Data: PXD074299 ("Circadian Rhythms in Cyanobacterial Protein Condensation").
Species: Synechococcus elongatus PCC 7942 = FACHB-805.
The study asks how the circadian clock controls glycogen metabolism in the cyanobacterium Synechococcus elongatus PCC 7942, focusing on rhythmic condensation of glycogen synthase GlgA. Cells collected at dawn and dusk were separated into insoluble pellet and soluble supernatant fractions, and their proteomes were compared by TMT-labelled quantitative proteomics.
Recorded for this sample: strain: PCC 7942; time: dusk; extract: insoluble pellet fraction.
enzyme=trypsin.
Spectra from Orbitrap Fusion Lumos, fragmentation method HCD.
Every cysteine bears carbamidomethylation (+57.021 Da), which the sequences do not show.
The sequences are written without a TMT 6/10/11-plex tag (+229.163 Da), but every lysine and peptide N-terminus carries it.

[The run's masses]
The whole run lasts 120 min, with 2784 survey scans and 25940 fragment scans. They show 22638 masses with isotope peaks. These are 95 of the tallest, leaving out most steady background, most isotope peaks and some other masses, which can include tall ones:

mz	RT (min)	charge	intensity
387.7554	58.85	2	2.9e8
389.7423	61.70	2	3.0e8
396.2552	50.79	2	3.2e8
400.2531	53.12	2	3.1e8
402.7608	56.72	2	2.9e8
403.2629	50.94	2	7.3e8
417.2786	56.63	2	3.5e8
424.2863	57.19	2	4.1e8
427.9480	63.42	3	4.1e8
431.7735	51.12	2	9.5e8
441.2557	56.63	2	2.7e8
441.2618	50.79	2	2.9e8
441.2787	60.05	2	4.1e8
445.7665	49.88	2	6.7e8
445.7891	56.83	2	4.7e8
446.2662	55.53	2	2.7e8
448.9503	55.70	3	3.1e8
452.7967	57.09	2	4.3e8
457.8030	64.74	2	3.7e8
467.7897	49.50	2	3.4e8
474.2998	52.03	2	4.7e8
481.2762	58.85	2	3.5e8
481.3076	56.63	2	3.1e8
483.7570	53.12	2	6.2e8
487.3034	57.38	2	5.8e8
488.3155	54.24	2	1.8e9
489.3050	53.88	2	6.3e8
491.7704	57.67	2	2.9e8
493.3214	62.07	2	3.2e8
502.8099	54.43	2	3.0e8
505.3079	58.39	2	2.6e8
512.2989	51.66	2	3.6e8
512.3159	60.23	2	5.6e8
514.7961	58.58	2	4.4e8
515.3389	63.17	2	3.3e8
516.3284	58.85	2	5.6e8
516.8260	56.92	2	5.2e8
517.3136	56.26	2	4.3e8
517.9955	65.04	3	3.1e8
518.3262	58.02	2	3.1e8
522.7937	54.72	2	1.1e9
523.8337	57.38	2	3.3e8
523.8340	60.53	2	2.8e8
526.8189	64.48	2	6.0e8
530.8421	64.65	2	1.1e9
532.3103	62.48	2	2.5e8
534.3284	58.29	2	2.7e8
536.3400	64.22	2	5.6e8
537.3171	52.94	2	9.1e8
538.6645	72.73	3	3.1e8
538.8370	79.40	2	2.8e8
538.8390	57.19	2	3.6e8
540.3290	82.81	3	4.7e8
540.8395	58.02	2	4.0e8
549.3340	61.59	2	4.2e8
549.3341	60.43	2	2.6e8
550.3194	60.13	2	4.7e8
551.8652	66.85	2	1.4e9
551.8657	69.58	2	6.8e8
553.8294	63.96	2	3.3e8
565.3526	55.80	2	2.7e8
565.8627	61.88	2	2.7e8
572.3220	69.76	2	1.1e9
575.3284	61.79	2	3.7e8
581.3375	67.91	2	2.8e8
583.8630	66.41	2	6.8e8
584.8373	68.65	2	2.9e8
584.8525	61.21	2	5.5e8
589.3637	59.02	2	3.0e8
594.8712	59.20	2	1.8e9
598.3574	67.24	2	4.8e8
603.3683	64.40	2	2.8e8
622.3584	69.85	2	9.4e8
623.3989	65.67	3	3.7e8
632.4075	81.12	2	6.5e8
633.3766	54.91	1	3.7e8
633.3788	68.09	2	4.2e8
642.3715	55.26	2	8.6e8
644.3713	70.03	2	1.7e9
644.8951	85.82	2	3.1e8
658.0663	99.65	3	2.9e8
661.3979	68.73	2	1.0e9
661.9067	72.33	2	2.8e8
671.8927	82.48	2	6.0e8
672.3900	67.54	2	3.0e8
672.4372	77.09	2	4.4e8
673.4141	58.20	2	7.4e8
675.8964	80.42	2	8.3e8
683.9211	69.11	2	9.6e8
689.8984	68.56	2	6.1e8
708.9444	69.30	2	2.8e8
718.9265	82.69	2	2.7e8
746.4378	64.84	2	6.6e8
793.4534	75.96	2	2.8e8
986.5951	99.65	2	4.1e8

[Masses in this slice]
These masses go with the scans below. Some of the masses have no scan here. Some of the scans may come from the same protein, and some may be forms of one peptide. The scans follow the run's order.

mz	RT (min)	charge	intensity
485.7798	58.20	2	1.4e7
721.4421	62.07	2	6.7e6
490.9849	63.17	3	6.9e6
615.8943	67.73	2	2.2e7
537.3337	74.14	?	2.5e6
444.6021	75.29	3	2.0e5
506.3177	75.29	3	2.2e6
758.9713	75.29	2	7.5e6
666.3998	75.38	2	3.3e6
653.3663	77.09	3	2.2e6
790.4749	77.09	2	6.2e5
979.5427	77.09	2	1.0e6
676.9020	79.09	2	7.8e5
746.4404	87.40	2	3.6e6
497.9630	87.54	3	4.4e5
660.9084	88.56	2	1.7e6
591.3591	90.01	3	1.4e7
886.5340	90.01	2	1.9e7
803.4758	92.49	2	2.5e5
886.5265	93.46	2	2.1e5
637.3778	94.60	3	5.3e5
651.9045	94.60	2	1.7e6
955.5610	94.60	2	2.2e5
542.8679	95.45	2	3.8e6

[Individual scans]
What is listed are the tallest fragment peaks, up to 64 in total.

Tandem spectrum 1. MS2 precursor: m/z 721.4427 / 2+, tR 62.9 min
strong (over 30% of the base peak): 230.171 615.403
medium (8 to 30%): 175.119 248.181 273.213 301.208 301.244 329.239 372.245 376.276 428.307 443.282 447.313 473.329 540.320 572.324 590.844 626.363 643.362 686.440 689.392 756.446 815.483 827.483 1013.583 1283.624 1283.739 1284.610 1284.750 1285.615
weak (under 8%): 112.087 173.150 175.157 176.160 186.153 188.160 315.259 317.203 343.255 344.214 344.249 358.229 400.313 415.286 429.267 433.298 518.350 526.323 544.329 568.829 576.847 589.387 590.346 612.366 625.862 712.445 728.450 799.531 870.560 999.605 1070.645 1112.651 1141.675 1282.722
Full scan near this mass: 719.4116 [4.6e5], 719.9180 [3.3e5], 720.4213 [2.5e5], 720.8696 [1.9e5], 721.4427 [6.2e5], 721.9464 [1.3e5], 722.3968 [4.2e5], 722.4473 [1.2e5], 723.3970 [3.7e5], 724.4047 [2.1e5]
Annotated peaks: 376.28 [y1+ +K], 447.31 [y2+ +A], 518.35 [y3+ +A], 615.40 [y4+ +P], 686.44 [y5+ +A], 799.53 [y6+ +L], 870.56 [y7+ +A], 999.61 [y8+ +E], 1070.65 [y9+ +A], 1141.68 [y10+ +A], 301.21 [b1+ +A], 372.25 [b2+ +A], 443.28 [b3+ +A], 572.32 [b4+ +E], 643.36 [b5+ +A], 756.45 [b6+ +L], 827.48 [b7+ +A], 273.21 [a1+], 344.25 [a2+], 415.29 [a3+], 544.33 [a4+], 728.45 [a6+], 712.45 [prec-H2O++], 230.17 [cleaved tag]
Possible identities:
* AAAEALAPAAK: 99%

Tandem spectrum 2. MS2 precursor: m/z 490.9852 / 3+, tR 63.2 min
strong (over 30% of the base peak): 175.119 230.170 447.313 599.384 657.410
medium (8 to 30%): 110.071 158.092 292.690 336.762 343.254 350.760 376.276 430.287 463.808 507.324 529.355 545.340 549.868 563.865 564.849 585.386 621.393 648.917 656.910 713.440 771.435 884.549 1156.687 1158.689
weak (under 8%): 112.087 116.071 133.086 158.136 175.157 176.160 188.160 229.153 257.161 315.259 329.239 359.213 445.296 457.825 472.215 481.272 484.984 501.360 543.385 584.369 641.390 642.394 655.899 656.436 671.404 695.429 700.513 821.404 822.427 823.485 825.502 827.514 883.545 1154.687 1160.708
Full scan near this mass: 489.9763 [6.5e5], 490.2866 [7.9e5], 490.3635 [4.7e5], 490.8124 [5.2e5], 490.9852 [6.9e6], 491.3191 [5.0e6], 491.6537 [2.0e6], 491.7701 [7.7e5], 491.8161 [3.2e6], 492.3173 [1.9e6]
Annotated peaks: 175.12 [y1+ +R], 545.34 [y5+], 771.44 [y7+ +PE], 564.85 [y8++ +K], 343.25 [b1+ +L], 700.51 [b2+ +K], 350.76 [b2++], 463.81 [b4++ +PE], 507.32 [b5++ +S], 563.87 [b6++ +L], 599.38 [b7++ +A], 648.92 [b8++ +V], 158.09 [y1-NH3+], 257.16 [y2-NH3+], 315.26 [a1+], 484.98 [prec-H2O+++], 112.09 [immonium R-NH3], 230.17 [cleaved tag]
Possible identities:
* LKPESLAVR: 99%
Further peaks fit a co-eluting peptide: VTVPSLGHAK (3+), giving 376.28 [y1+], 430.29 [b2+], 447.31 [y2+], 529.36 [b3+], 584.37 [y3+], 641.39 [y4+], 713.44 [b5+], 883.55 [b7+]

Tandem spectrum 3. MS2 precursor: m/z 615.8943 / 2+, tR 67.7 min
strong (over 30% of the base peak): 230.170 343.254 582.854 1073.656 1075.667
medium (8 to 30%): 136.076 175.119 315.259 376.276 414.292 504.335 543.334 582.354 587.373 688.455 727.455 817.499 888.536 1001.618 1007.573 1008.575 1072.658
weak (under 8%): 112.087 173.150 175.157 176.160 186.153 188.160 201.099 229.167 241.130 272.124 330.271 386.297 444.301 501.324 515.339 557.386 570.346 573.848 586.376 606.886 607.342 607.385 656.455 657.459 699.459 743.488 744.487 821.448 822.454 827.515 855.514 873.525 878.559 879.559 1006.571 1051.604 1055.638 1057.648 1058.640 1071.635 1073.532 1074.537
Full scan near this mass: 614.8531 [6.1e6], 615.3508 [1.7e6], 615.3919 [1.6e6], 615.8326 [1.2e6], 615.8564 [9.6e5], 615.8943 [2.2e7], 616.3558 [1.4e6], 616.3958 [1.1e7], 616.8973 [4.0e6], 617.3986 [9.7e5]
Annotated peaks: 376.28 [y1+ +K], 504.34 [y2+ +Q], 688.46 [y4+ +AL], 817.50 [y5+ +E], 888.54 [y6+ +A], 343.25 [b1+ +L], 414.29 [b2+ +A], 543.33 [b3+ +E], 727.46 [b5+ +AL], 855.51 [b6+ +Q], 315.26 [a1+], 386.30 [a2+], 515.34 [a3+], 699.46 [a5+], 827.52 [a6+], 606.89 [prec-H2O++], 607.39 [prec-NH3++], 272.12 [internal AEA], 230.17 [cleaved tag]
Possible identities:
* LAEALQK: 99%

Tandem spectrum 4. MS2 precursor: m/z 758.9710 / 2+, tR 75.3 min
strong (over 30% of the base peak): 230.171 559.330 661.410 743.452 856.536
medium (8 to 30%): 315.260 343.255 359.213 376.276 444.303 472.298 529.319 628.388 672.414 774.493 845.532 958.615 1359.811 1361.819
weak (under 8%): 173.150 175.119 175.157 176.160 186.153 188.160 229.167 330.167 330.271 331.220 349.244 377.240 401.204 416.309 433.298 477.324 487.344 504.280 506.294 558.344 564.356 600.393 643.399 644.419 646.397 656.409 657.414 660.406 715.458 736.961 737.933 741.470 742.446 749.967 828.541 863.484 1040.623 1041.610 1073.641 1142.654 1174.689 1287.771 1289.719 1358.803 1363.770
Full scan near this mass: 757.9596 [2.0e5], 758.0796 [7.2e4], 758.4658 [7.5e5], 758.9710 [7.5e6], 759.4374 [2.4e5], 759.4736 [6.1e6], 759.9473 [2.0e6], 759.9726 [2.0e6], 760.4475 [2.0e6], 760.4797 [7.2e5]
Annotated peaks: 376.28 [y1+ +K], 477.32 [y2+ +T], 564.36 [y3+ +S], 661.41 [y4+ +P], 774.49 [y5+ +I], 845.53 [y6+ +A], 958.62 [y7+ +L], 1073.64 [y8+ +D], 1174.69 [y9+ +T], 343.26 [b1+ +L], 444.30 [b2+ +T], 559.33 [b3+ +D], 672.41 [b4+ +L], 743.45 [b5+ +A], 856.54 [b6+ +I], 1040.62 [b8+ +PS], 643.40 [y4-H2O+], 315.26 [a1+], 416.31 [a2+], 644.42 [a4+], 715.46 [a5+], 828.54 [a6+], 749.97 [prec-H2O++], 330.17 [internal TDL], 401.20 [internal TDLA], 230.17 [cleaved tag]
Possible identities:
* LTDLAIPSTK: 99%
Further peaks fit a co-eluting peptide: FTGSLQPGITLR (2+), giving 175.12 [y1+], 656.41 [y6+], 863.48 [b6+], 1041.61 [y10+], 1142.65 [y11+]

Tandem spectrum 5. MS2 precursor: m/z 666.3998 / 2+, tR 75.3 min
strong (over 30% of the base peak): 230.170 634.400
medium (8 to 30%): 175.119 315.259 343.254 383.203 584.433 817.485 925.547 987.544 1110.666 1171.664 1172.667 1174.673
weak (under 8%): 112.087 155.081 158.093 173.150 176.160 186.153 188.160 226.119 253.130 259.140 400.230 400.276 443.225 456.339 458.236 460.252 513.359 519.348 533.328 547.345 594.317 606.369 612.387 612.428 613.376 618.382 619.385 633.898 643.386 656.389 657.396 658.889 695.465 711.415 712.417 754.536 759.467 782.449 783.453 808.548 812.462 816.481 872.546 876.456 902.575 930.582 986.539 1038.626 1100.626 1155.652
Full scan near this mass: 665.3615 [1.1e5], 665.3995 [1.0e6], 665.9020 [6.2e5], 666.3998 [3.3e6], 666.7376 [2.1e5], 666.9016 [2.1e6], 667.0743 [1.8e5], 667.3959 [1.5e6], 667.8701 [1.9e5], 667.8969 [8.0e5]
Annotated peaks: 175.12 [y1+ +R], 460.25 [y4+ +PST], 876.46 [y8+], 343.25 [b1+ +L], 456.34 [b2+ +L], 513.36 [b3+ +G], 612.43 [b4+ +V], 759.47 [b5+ +M[Oxidation]], 872.55 [b6+ +I], 158.09 [y1-NH3+], 259.14 [y2-NH3+], 443.23 [y4-NH3+], 812.46 [y8-CH4SO+], 925.55 [y9-CH4SO+], 695.47 [b5-CH4SO+], 808.55 [b6-CH4SO+], 1038.63 [b8-H2O+], 315.26 [a1+], 584.43 [a4+], 634.40 [prec-CH4SO++], 657.40 [prec-H2O++], 112.09 [immonium R-NH3], 230.17 [cleaved tag]
Possible identities:
* LLGVM[Oxidation]IPSTR: 99%

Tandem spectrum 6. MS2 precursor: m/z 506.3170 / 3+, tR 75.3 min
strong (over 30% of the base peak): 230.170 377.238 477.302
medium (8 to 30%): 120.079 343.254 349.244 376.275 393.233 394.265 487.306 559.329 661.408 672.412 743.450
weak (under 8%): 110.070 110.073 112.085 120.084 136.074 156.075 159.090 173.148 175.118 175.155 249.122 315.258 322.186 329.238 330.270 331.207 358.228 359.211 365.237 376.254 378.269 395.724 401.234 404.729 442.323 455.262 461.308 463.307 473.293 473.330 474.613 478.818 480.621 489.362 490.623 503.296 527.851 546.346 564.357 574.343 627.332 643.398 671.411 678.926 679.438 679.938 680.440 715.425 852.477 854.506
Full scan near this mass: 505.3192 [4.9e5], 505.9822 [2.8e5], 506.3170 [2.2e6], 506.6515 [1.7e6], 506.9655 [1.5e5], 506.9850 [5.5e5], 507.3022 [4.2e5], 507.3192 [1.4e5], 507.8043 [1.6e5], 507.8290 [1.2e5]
The same neutral mass as scan 4, in a different charge state and at about the same time. Shared peaks include that scan's b1+, b3+, b4+, b5+, y1+, y3+ and y4+.
Annotated peaks: 376.28 [y1+ +K], 564.36 [y3+ +ST], 661.41 [y4+ +P], 331.21 [y4++], 343.25 [b1+ +L], 559.33 [b3+ +TD], 672.41 [b4+ +L], 743.45 [b5+ +A], 546.35 [y3-H2O+], 643.40 [y4-H2O+], 315.26 [a1+], 230.17 [cleaved tag]
Possible identities:
* LTDLAIPSTK: 99%

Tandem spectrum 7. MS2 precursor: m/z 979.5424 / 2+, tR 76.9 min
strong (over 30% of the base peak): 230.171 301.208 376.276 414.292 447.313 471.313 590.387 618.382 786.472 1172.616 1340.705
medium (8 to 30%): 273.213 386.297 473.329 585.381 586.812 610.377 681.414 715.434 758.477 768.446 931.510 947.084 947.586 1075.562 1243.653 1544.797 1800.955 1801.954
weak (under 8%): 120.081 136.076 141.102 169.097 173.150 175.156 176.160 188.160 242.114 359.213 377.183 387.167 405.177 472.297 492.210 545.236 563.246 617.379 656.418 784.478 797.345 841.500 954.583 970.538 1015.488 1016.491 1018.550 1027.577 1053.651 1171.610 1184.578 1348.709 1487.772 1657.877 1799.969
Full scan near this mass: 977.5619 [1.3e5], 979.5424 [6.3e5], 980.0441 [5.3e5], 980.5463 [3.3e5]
Annotated peaks: 376.28 [y1+ +K], 447.31 [y2+ +A], 610.38 [y3+ +Y], 681.41 [y4+ +A], 768.45 [y5+ +S], 931.51 [y6+ +Y], 1018.55 [y7+ +S], 1075.56 [y8+ +G], 1172.62 [y9+ +P], 586.81 [y9++], 1243.65 [y10+ +A], 1340.71 [y11+ +P], 1487.77 [y12+ +F], 1544.80 [y13+ +G], 1657.88 [y14+ +L], 301.21 [b1+ +A], 414.29 [b2+ +L], 471.31 [b3+ +G], 618.38 [b4+ +F], 715.43 [b5+ +P], 786.47 [b6+ +A], 1027.58 [b9+ +PGS], 1348.71 [b12+ +YSA], 273.21 [a1+], 386.30 [a2+], 590.39 [a4+], 758.48 [a6+], 970.54 [prec-H2O++], 141.10 [internal PA-CO], 169.10 [internal PA], 242.11 [internal PGS], 405.18 [internal PGSY], 492.21 [internal PGSYS], 563.25 [internal PGSYSA], 120.08 [immonium F], 136.08 [immonium Y], 230.17 [cleaved tag]
Possible identities:
* ALGFPAPGSYSAYAK: 99%

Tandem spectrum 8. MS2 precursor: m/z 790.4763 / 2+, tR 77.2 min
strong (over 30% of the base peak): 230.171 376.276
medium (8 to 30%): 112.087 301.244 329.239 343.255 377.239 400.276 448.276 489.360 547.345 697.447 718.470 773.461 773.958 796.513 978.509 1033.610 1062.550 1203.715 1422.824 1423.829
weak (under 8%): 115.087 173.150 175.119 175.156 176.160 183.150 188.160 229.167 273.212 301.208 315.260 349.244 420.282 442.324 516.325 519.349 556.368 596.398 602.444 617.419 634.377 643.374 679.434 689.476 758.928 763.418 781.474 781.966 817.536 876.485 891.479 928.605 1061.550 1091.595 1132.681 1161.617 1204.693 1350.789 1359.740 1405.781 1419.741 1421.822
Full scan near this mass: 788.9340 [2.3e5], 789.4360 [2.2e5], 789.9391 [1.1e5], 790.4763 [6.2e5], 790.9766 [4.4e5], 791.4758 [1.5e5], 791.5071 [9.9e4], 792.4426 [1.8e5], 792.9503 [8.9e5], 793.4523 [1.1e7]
Annotated peaks: 376.28 [y1+ +K], 489.36 [y2+ +L], 602.44 [y3+ +L], 689.48 [y4+ +S], 817.54 [y5+ +Q], 1033.61 [y7+ +SE], 1132.68 [y8+ +V], 1203.72 [y9+ +A], 377.24 [b1+ +F], 448.28 [b2+ +A], 547.35 [b3+ +V], 634.38 [b4+ +S], 763.42 [b5+ +E], 891.48 [b6+ +Q], 978.51 [b7+ +S], 1091.60 [b8+ +L], 349.24 [a1+], 420.28 [a2+], 519.35 [a3+], 781.47 [prec-H2O++], 781.97 [prec-NH3++], 230.17 [cleaved tag]
Possible identities:
* FAVSEQSLLK: 99%

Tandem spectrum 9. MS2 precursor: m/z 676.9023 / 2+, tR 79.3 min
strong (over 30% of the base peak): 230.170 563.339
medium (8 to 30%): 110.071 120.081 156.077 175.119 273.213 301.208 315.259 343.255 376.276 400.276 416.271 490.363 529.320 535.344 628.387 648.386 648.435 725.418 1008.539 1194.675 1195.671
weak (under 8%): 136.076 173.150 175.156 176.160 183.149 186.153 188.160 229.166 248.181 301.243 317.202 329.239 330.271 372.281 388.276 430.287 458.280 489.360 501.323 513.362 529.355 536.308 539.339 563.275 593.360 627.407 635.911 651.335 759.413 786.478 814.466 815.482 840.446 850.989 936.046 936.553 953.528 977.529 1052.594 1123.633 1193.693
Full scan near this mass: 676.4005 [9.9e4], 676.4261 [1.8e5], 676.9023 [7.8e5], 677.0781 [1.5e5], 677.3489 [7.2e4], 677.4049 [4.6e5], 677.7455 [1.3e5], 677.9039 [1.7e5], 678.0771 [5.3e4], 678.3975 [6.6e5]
Annotated peaks: 376.28 [y1+ +K], 539.34 [y2+ +Y], 725.42 [y3+ +W], 840.45 [y4+ +D], 953.53 [y5+ +L], 1052.59 [y6+ +V], 301.21 [b1+ +A], 400.28 [b2+ +V], 513.36 [b3+ +L], 628.39 [b4+ +D], 814.47 [b5+ +W], 977.53 [b6+ +Y], 273.21 [a1+], 372.28 [a2+], 786.48 [a5+], 136.08 [immonium Y], 230.17 [cleaved tag], 815.48 [b5+ isotope]
Possible identities:
* AVLDWYK: 99%

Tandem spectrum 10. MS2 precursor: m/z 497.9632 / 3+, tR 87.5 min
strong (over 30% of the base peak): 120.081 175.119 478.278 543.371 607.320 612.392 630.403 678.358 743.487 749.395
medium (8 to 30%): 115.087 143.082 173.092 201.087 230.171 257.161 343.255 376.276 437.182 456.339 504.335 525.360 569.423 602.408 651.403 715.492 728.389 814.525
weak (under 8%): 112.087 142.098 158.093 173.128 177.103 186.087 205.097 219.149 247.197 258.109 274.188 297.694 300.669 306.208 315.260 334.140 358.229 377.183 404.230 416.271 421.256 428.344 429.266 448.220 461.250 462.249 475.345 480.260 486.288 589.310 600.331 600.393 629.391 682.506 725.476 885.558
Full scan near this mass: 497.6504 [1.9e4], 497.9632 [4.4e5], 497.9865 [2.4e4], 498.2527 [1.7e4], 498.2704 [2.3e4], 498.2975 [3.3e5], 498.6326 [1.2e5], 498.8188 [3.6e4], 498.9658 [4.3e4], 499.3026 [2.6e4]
Annotated peaks: 175.12 [y1+ +R], 274.19 [y2+ +V], 421.26 [y3+ +F], 478.28 [y4+ +G], 607.32 [y5+ +E], 678.36 [y6+ +A], 749.40 [y7+ +A], 343.26 [b1+ +L], 456.34 [b2+ +L], 543.37 [b3+ +S], 630.40 [b4+ +S], 743.49 [b5+ +L], 814.53 [b6+ +A], 885.56 [b7+ +A], 158.09 [y1-NH3+], 257.16 [y2-NH3+], 404.23 [y3-NH3+], 461.25 [y4-NH3+], 589.31 [y5-H2O+], 525.36 [b3-H2O+], 612.39 [b4-H2O+], 725.48 [b5-H2O+], 315.26 [a1+], 428.34 [a2+], 602.41 [a4+], 715.49 [a5+], 115.09 [internal AA-CO], 143.08 [internal AA], 173.09 [internal AE-CO], 177.10 [internal GF-CO], 201.09 [internal AE], 205.10 [internal GF], 258.11 [internal AEG], 334.14 [internal EGF], 112.09 [immonium R-NH3], 120.08 [immonium F], 230.17 [cleaved tag]
Possible identities:
* LLSSLAAEGFVR: 99%

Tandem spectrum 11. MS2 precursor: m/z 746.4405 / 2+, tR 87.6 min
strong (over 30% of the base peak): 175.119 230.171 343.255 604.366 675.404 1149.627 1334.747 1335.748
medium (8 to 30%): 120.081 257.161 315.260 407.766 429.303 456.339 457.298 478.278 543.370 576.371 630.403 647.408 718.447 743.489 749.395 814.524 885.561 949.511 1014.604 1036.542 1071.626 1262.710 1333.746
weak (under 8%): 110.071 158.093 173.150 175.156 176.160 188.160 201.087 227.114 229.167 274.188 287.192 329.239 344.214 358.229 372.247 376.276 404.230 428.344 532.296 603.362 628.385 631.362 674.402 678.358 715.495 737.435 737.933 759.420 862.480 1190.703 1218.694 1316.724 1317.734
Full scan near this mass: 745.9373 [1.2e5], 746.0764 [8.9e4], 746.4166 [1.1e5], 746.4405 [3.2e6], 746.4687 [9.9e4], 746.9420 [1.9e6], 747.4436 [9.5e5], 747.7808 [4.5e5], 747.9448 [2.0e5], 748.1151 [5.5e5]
Same neutral mass as scan 10, in a different charge state and at about the same time. Shared peaks include that scan's b5+, b6+, b7+, y1+, y2+, y4+, y6+ and y7+.
Annotated peaks: 175.12 [y1+ +R], 274.19 [y2+ +V], 478.28 [y4+ +GF], 678.36 [y6+ +AE], 749.40 [y7+ +A], 862.48 [y8+ +L], 949.51 [y9+ +S], 1036.54 [y10+ +S], 1149.63 [y11+ +L], 343.26 [b1+ +L], 456.34 [b2+ +L], 543.37 [b3+ +S], 630.40 [b4+ +S], 743.49 [b5+ +L], 814.52 [b6+ +A], 885.56 [b7+ +A], 1014.60 [b8+ +E], 1071.63 [b9+ +G], 1218.69 [b10+ +F], 158.09 [y1-NH3+], 257.16 [y2-NH3+], 404.23 [y3-NH3+], 315.26 [a1+], 428.34 [a2+], 715.50 [a5+], 1190.70 [a10+], 737.44 [prec-H2O++], 737.93 [prec-NH3++], 201.09 [internal AE], 120.08 [immonium F], 230.17 [cleaved tag]
Possible identities:
* LLSSLAAEGFVR: 99%

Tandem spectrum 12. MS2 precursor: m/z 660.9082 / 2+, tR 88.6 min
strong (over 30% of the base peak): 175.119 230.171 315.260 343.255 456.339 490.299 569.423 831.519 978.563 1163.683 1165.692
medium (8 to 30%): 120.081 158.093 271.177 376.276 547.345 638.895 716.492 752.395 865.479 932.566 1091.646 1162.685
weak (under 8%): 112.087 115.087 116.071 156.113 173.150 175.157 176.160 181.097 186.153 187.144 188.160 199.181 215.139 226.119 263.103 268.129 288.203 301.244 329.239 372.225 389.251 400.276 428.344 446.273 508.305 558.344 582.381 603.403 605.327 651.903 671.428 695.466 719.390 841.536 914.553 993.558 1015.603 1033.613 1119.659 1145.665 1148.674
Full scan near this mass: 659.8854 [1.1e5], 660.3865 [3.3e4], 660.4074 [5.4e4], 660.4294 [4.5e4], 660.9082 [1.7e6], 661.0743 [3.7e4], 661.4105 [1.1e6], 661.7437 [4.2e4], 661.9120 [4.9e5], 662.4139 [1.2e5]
Annotated peaks: 175.12 [y1+ +R], 288.20 [y2+ +L], 389.25 [y3+ +T], 490.30 [y4+ +T], 605.33 [y5+ +D], 752.40 [y6+ +F], 865.48 [y7+ +I], 978.56 [y8+ +L], 343.26 [b1+ +I], 456.34 [b2+ +L], 569.42 [b3+ +I], 716.49 [b4+ +F], 831.52 [b5+ +D], 932.57 [b6+ +T], 1033.61 [b7+ +T], 158.09 [y1-NH3+], 271.18 [y2-NH3+], 372.23 [y3-NH3+], 914.55 [b6-H2O+], 1015.60 [b7-H2O+], 315.26 [a1+], 428.34 [a2+], 651.90 [prec-H2O++], 187.14 [internal TL-CO], 215.14 [internal TL], 263.10 [internal FD], 112.09 [immonium R-NH3], 120.08 [immonium F], 230.17 [cleaved tag]
Possible identities:
* ILIFDTTLR: 99%

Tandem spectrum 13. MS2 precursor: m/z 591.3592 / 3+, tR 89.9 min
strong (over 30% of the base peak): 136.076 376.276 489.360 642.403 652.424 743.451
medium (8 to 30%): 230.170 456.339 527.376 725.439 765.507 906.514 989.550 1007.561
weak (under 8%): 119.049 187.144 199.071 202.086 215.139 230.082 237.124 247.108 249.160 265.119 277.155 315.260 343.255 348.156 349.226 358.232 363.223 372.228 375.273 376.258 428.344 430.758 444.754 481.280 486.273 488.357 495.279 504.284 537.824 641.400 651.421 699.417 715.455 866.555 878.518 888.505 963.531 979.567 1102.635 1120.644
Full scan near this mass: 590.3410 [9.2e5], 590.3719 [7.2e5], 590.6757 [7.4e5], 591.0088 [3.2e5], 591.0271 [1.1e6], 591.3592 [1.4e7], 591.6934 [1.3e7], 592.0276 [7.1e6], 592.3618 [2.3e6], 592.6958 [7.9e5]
Annotated peaks: 376.28 [y1+ +K], 489.36 [y2+ +L], 652.42 [y3+ +Y], 765.51 [y4+ +L], 866.56 [y5+ +T], 343.26 [b1+ +L], 456.34 [b2+ +L], 527.38 [b3+ +A], 642.40 [b4+ +D], 743.45 [b5+ +T], 906.51 [b6+ +Y], 1007.56 [b7+ +T], 1120.64 [b8+ +L], 725.44 [b5-H2O+], 888.51 [b6-H2O+], 989.55 [b7-H2O+], 1102.64 [b8-H2O+], 315.26 [a1+], 428.34 [a2+], 715.46 [a5+], 878.52 [a6+], 979.57 [a7+], 187.14 [internal TL-CO], 215.14 [internal TL], 237.12 [internal TY-CO], 247.11 [internal TY-H2O], 249.16 [internal LY-CO], 265.12 [internal TY], 277.16 [internal LY], 136.08 [immonium Y], 230.17 [cleaved tag]
Possible identities:
* LLADTYTLYLK: 99%

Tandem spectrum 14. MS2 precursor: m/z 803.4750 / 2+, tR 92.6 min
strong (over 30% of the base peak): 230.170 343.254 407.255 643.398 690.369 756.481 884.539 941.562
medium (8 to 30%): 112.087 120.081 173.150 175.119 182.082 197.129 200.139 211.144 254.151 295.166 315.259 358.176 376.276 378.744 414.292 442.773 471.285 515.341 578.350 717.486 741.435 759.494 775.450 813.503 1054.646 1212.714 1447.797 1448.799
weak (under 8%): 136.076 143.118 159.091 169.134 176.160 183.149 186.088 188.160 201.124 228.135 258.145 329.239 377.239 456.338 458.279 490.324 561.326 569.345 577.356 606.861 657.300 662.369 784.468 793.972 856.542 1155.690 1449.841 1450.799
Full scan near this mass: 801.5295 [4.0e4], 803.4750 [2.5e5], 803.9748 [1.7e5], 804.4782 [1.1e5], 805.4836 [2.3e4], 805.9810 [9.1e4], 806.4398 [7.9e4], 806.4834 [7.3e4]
Annotated peaks: 182.08 [y1+ +Y], 295.17 [y2+ +L], 343.25 [b1+ +L], 414.29 [b2+ +A], 515.34 [b3+ +T], 643.40 [b4+ +Q], 756.48 [b5+ +I], 813.50 [b6+ +G], 884.54 [b7+ +A], 941.56 [b8+ +G], 1054.65 [b9+ +L], 1155.69 [b10+ +T], 1212.71 [b11+ +G], 315.26 [a1+], 856.54 [a7+], 186.09 [internal GAG], 258.15 [internal TGV], 136.08 [immonium Y], 230.17 [cleaved tag]
Possible identities:
* LATQIGAGLTGVLY: 99%

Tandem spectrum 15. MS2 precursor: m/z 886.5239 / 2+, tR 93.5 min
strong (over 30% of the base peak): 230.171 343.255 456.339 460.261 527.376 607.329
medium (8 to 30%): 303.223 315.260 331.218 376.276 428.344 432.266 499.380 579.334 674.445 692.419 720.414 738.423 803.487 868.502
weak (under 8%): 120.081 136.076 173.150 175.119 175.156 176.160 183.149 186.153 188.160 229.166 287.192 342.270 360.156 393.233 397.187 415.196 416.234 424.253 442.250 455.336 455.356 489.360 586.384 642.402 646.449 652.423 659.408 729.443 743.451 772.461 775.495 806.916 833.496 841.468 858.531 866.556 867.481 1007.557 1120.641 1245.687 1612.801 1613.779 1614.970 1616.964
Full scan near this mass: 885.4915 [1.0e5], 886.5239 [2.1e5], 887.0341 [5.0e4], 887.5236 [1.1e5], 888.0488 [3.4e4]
Same neutral mass as scan 13, at another charge, but 4 min later. Recurring here: scan 13's b4+, b5+, b7+, b8+, y1+, y2+, y3+ and y5+.
Annotated peaks: 376.28 [y1+ +K], 489.36 [y2+ +L], 652.42 [y3+ +Y], 866.56 [y5+ +TL], 1245.69 [y8+ +DTY], 343.26 [b1+ +L], 456.34 [b2+ +L], 527.38 [b3+ +A], 642.40 [b4+ +D], 743.45 [b5+ +T], 1007.56 [b7+ +YT], 1120.64 [b8+ +L], 315.26 [a1+], 428.34 [a2+], 499.38 [a3+], 136.08 [immonium Y], 230.17 [cleaved tag]
Possible identities:
* LLADTYTLYLK: 90%

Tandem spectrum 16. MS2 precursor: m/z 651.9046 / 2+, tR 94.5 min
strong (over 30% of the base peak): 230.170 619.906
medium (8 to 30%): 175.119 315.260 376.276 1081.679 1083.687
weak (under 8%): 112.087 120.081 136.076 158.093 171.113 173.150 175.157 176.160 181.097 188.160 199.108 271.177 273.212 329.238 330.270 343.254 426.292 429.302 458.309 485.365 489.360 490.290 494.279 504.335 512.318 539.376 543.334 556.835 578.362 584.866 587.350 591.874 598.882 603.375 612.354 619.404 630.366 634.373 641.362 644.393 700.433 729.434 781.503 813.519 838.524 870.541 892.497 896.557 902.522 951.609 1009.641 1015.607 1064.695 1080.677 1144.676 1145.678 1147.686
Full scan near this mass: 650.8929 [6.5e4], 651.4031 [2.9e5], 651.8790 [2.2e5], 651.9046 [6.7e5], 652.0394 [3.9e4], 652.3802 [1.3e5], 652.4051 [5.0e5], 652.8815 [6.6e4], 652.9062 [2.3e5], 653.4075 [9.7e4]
Annotated peaks: 175.12 [y1+ +R], 458.31 [y4+ +GLL], 587.35 [y5+ +E], 700.43 [y6+ +L], 813.52 [y7+ +I], 343.25 [b1+ +L], 490.29 [b2+ +M[Oxidation]], 603.38 [b3+ +I], 902.52 [b6+ +LEG], 1015.61 [b7+ +L], 158.09 [y1-NH3+], 271.18 [y2-NH3+], 896.56 [y8-CH4SO+], 426.29 [b2-CH4SO+], 539.38 [b3-CH4SO+], 781.50 [b5-CH4SO+], 838.52 [b6-CH4SO+], 951.61 [b7-CH4SO+], 1064.70 [b8-CH4SO+], 315.26 [a1+], 619.91 [prec-CH4SO++], 112.09 [immonium R-NH3], 230.17 [cleaved tag]
Possible identities:
* LM[Oxidation]ILEGLLR: 99%

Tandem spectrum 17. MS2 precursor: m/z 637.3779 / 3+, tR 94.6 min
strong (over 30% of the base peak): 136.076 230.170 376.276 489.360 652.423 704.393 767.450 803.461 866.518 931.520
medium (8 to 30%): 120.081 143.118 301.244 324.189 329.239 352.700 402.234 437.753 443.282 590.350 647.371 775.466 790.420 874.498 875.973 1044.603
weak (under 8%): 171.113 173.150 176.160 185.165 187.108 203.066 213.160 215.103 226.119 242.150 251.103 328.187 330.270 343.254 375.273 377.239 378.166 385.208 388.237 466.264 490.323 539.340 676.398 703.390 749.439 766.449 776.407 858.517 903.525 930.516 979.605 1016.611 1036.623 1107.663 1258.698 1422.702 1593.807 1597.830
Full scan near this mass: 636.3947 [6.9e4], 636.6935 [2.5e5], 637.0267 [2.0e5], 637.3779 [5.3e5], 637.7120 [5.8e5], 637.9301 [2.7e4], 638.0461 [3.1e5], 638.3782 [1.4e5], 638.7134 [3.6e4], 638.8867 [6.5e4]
Annotated peaks: 376.28 [y1+ +K], 489.36 [y2+ +L], 652.42 [y3+ +Y], 767.45 [y4+ +D], 866.52 [y5+ +V], 979.61 [y6+ +L], 1036.62 [y7+ +G], 1107.66 [y8+ +A], 329.24 [b1+ +V], 443.28 [b3+ +GG], 590.35 [b4+ +F], 647.37 [b5+ +G], 704.39 [b6+ +G], 803.46 [b7+ +V], 874.50 [b8+ +A], 931.52 [b9+ +G], 1044.60 [b10+ +L], 1258.70 [b12+ +VD], 749.44 [y4-H2O+], 301.24 [a1+], 676.40 [a6+], 775.47 [a7+], 903.53 [a9+], 1016.61 [a10+], 143.12 [internal VA-CO], 171.11 [internal VA], 185.17 [internal LV-CO], 187.11 [internal VD-CO], 213.16 [internal LV], 215.10 [internal VD], 242.15 [internal AGL], 328.19 [internal LVD], 378.17 [internal VDY], 385.21 [internal GLVD], 120.08 [immonium F], 136.08 [immonium Y], 230.17 [cleaved tag]
Possible identities:
* VGGFGGVAGLVDYLK: 99%

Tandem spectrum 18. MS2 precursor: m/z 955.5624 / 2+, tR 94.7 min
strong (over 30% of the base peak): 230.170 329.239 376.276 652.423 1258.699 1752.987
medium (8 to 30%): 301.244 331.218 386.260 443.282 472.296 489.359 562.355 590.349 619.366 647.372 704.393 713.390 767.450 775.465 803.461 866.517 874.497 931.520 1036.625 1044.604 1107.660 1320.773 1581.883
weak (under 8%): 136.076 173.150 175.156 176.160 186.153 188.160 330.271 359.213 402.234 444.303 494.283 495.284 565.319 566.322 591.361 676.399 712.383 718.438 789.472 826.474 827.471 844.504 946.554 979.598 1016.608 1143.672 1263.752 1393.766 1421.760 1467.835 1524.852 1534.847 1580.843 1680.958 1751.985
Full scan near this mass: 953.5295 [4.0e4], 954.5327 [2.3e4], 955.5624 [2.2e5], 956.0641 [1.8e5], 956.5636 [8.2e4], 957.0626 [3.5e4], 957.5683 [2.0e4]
Same neutral mass as scan 17, at another charge and at about the same time. The peaks in common include that scan's y1+, y2+, y3+, y4+, y5+, y6+, y7+ and y8+.
Annotated peaks: 376.28 [y1+ +K], 489.36 [y2+ +L], 652.42 [y3+ +Y], 767.45 [y4+ +D], 866.52 [y5+ +V], 979.60 [y6+ +L], 1036.63 [y7+ +G], 1107.66 [y8+ +A], 1263.75 [y10+ +GV], 1320.77 [y11+ +G], 1467.84 [y12+ +F], 1524.85 [y13+ +G], 1581.88 [y14+ +G], 329.24 [b1+ +V], 386.26 [b2+ +G], 443.28 [b3+ +G], 590.35 [b4+ +F], 647.37 [b5+ +G], 704.39 [b6+ +G], 803.46 [b7+ +V], 874.50 [b8+ +A], 931.52 [b9+ +G], 1044.60 [b10+ +L], 1143.67 [b11+ +V], 1258.70 [b12+ +D], 1421.76 [b13+ +Y], 1534.85 [b14+ +L], 301.24 [a1+], 562.36 [a4+], 676.40 [a6+], 775.47 [a7+], 1016.61 [a10+], 1393.77 [a13+], 946.55 [prec-H2O++], 136.08 [immonium Y], 230.17 [cleaved tag], 591.36 [b4+ isotope]
Possible identities:
* VGGFGGVAGLVDYLK: 99%

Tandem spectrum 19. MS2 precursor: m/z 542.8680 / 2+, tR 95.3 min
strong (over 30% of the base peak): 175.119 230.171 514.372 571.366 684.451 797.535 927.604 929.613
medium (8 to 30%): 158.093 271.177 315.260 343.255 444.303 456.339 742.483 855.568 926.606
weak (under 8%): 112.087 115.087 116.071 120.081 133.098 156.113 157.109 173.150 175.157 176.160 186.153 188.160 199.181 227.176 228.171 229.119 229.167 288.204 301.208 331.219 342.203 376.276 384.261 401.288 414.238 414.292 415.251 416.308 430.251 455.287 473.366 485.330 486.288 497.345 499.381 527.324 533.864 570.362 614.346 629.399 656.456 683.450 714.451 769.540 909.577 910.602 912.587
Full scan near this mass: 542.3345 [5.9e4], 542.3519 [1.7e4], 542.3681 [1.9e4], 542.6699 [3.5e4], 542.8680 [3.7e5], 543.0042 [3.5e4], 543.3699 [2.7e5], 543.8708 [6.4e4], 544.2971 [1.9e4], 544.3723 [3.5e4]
Annotated peaks: 175.12 [y1+ +R], 288.20 [y2+ +L], 401.29 [y3+ +L], 514.37 [y4+ +I], 629.40 [y5+ +D], 742.48 [y6+ +L], 343.26 [b1+ +L], 456.34 [b2+ +L], 571.37 [b3+ +D], 684.45 [b4+ +I], 797.54 [b5+ +L], 157.11 [y1-H2O+], 158.09 [y1-NH3+], 271.18 [y2-NH3+], 384.26 [y3-NH3+], 497.35 [y4-NH3+], 315.26 [a1+], 656.46 [a4+], 769.54 [a5+], 533.86 [prec-H2O++], 199.18 [internal IL-CO], 227.18 [internal IL], 229.12 [internal LD], 342.20 [internal LDI], 455.29 [internal LDIL], 112.09 [immonium R-NH3], 230.17 [cleaved tag]
Possible identities:
* LLDILLR: 99%

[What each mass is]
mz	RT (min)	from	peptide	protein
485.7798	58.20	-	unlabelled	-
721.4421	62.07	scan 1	AAAEALAPAAK	leuA
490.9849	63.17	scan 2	LKPESLAVR	uvrA
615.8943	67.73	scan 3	LAEALQK	leuA
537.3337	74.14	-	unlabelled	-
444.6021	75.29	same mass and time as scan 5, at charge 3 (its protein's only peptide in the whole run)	LLGVM[Oxidation]IPSTR	Adenosylcobinamide kinase (Q31PJ9) (rests on one peptide)
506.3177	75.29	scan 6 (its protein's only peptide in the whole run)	LTDLAIPSTK	Iron-regulated ABC transporter permease protein SufD (Q31MF2) (rests on one peptide)
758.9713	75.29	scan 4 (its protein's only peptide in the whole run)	LTDLAIPSTK	Iron-regulated ABC transporter permease protein SufD (Q31MF2) (rests on one peptide)
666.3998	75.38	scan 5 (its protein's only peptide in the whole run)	LLGVM[Oxidation]IPSTR	Adenosylcobinamide kinase (Q31PJ9) (rests on one peptide)
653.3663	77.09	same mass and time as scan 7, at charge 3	ALGFPAPGSYSAYAK	DNA-binding ferritin-like protein (Oxidative damage protectant)-like (Q31S28)
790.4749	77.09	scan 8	FAVSEQSLLK	pth
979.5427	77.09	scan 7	ALGFPAPGSYSAYAK	DNA-binding ferritin-like protein (Oxidative damage protectant)-like (Q31S28)
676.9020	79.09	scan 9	AVLDWYK	pth
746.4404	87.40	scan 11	LLSSLAAEGFVR	uvrA
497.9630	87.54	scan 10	LLSSLAAEGFVR	uvrA
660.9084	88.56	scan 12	ILIFDTTLR	leuA
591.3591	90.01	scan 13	LLADTYTLYLK	DNA-binding ferritin-like protein (Oxidative damage protectant)-like (Q31S28)
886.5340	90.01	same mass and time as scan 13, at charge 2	LLADTYTLYLK	DNA-binding ferritin-like protein (Oxidative damage protectant)-like (Q31S28)
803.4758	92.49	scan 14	LATQIGAGLTGVLY	uvrA
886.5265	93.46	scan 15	LLADTYTLYLK	DNA-binding ferritin-like protein (Oxidative damage protectant)-like (Q31S28)
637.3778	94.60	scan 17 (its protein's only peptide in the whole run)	VGGFGGVAGLVDYLK	Precorrin-6A reductase (Q31SB6) (rests on one peptide)
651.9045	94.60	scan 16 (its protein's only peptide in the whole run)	LM[Oxidation]ILEGLLR	DNA topoisomerase (ATP-hydrolyzing) (Q31MJ5) (rests on one peptide)
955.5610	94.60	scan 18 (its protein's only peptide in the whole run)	VGGFGGVAGLVDYLK	Precorrin-6A reductase (Q31SB6) (rests on one peptide)
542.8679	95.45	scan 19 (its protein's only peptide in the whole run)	LLDILLR	Alr0113 (Ycf52)-like (Q31KY8) (rests on one peptide)

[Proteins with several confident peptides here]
- Scans 1, 3 and 12: 3 peptides of 2-isopropylmalate synthase (leuA, Q31NC9). These scans cover residues 10-18, 91-101 and 518-524 of its 540 residues.
- Scans 2, 10, 11 and 14: 3 peptides of UvrABC system protein A (uvrA, Q31PZ0). These scans cover residues 189-200, 464-472 and 555-568 of its 1003 residues.
- Scans 7, 13 and 15: 2 peptides of DNA-binding ferritin-like protein (Oxidative damage protectant)-like (Synpcc7942_0109, Q31S28). These scans cover residues 34-44 and 84-98 of its 168 residues.
- Scans 8 and 9: 2 peptides of Peptidyl-tRNA hydrolase (pth, Q31RR0). These scans cover residues 81-87 and 162-171 of its 208 residues.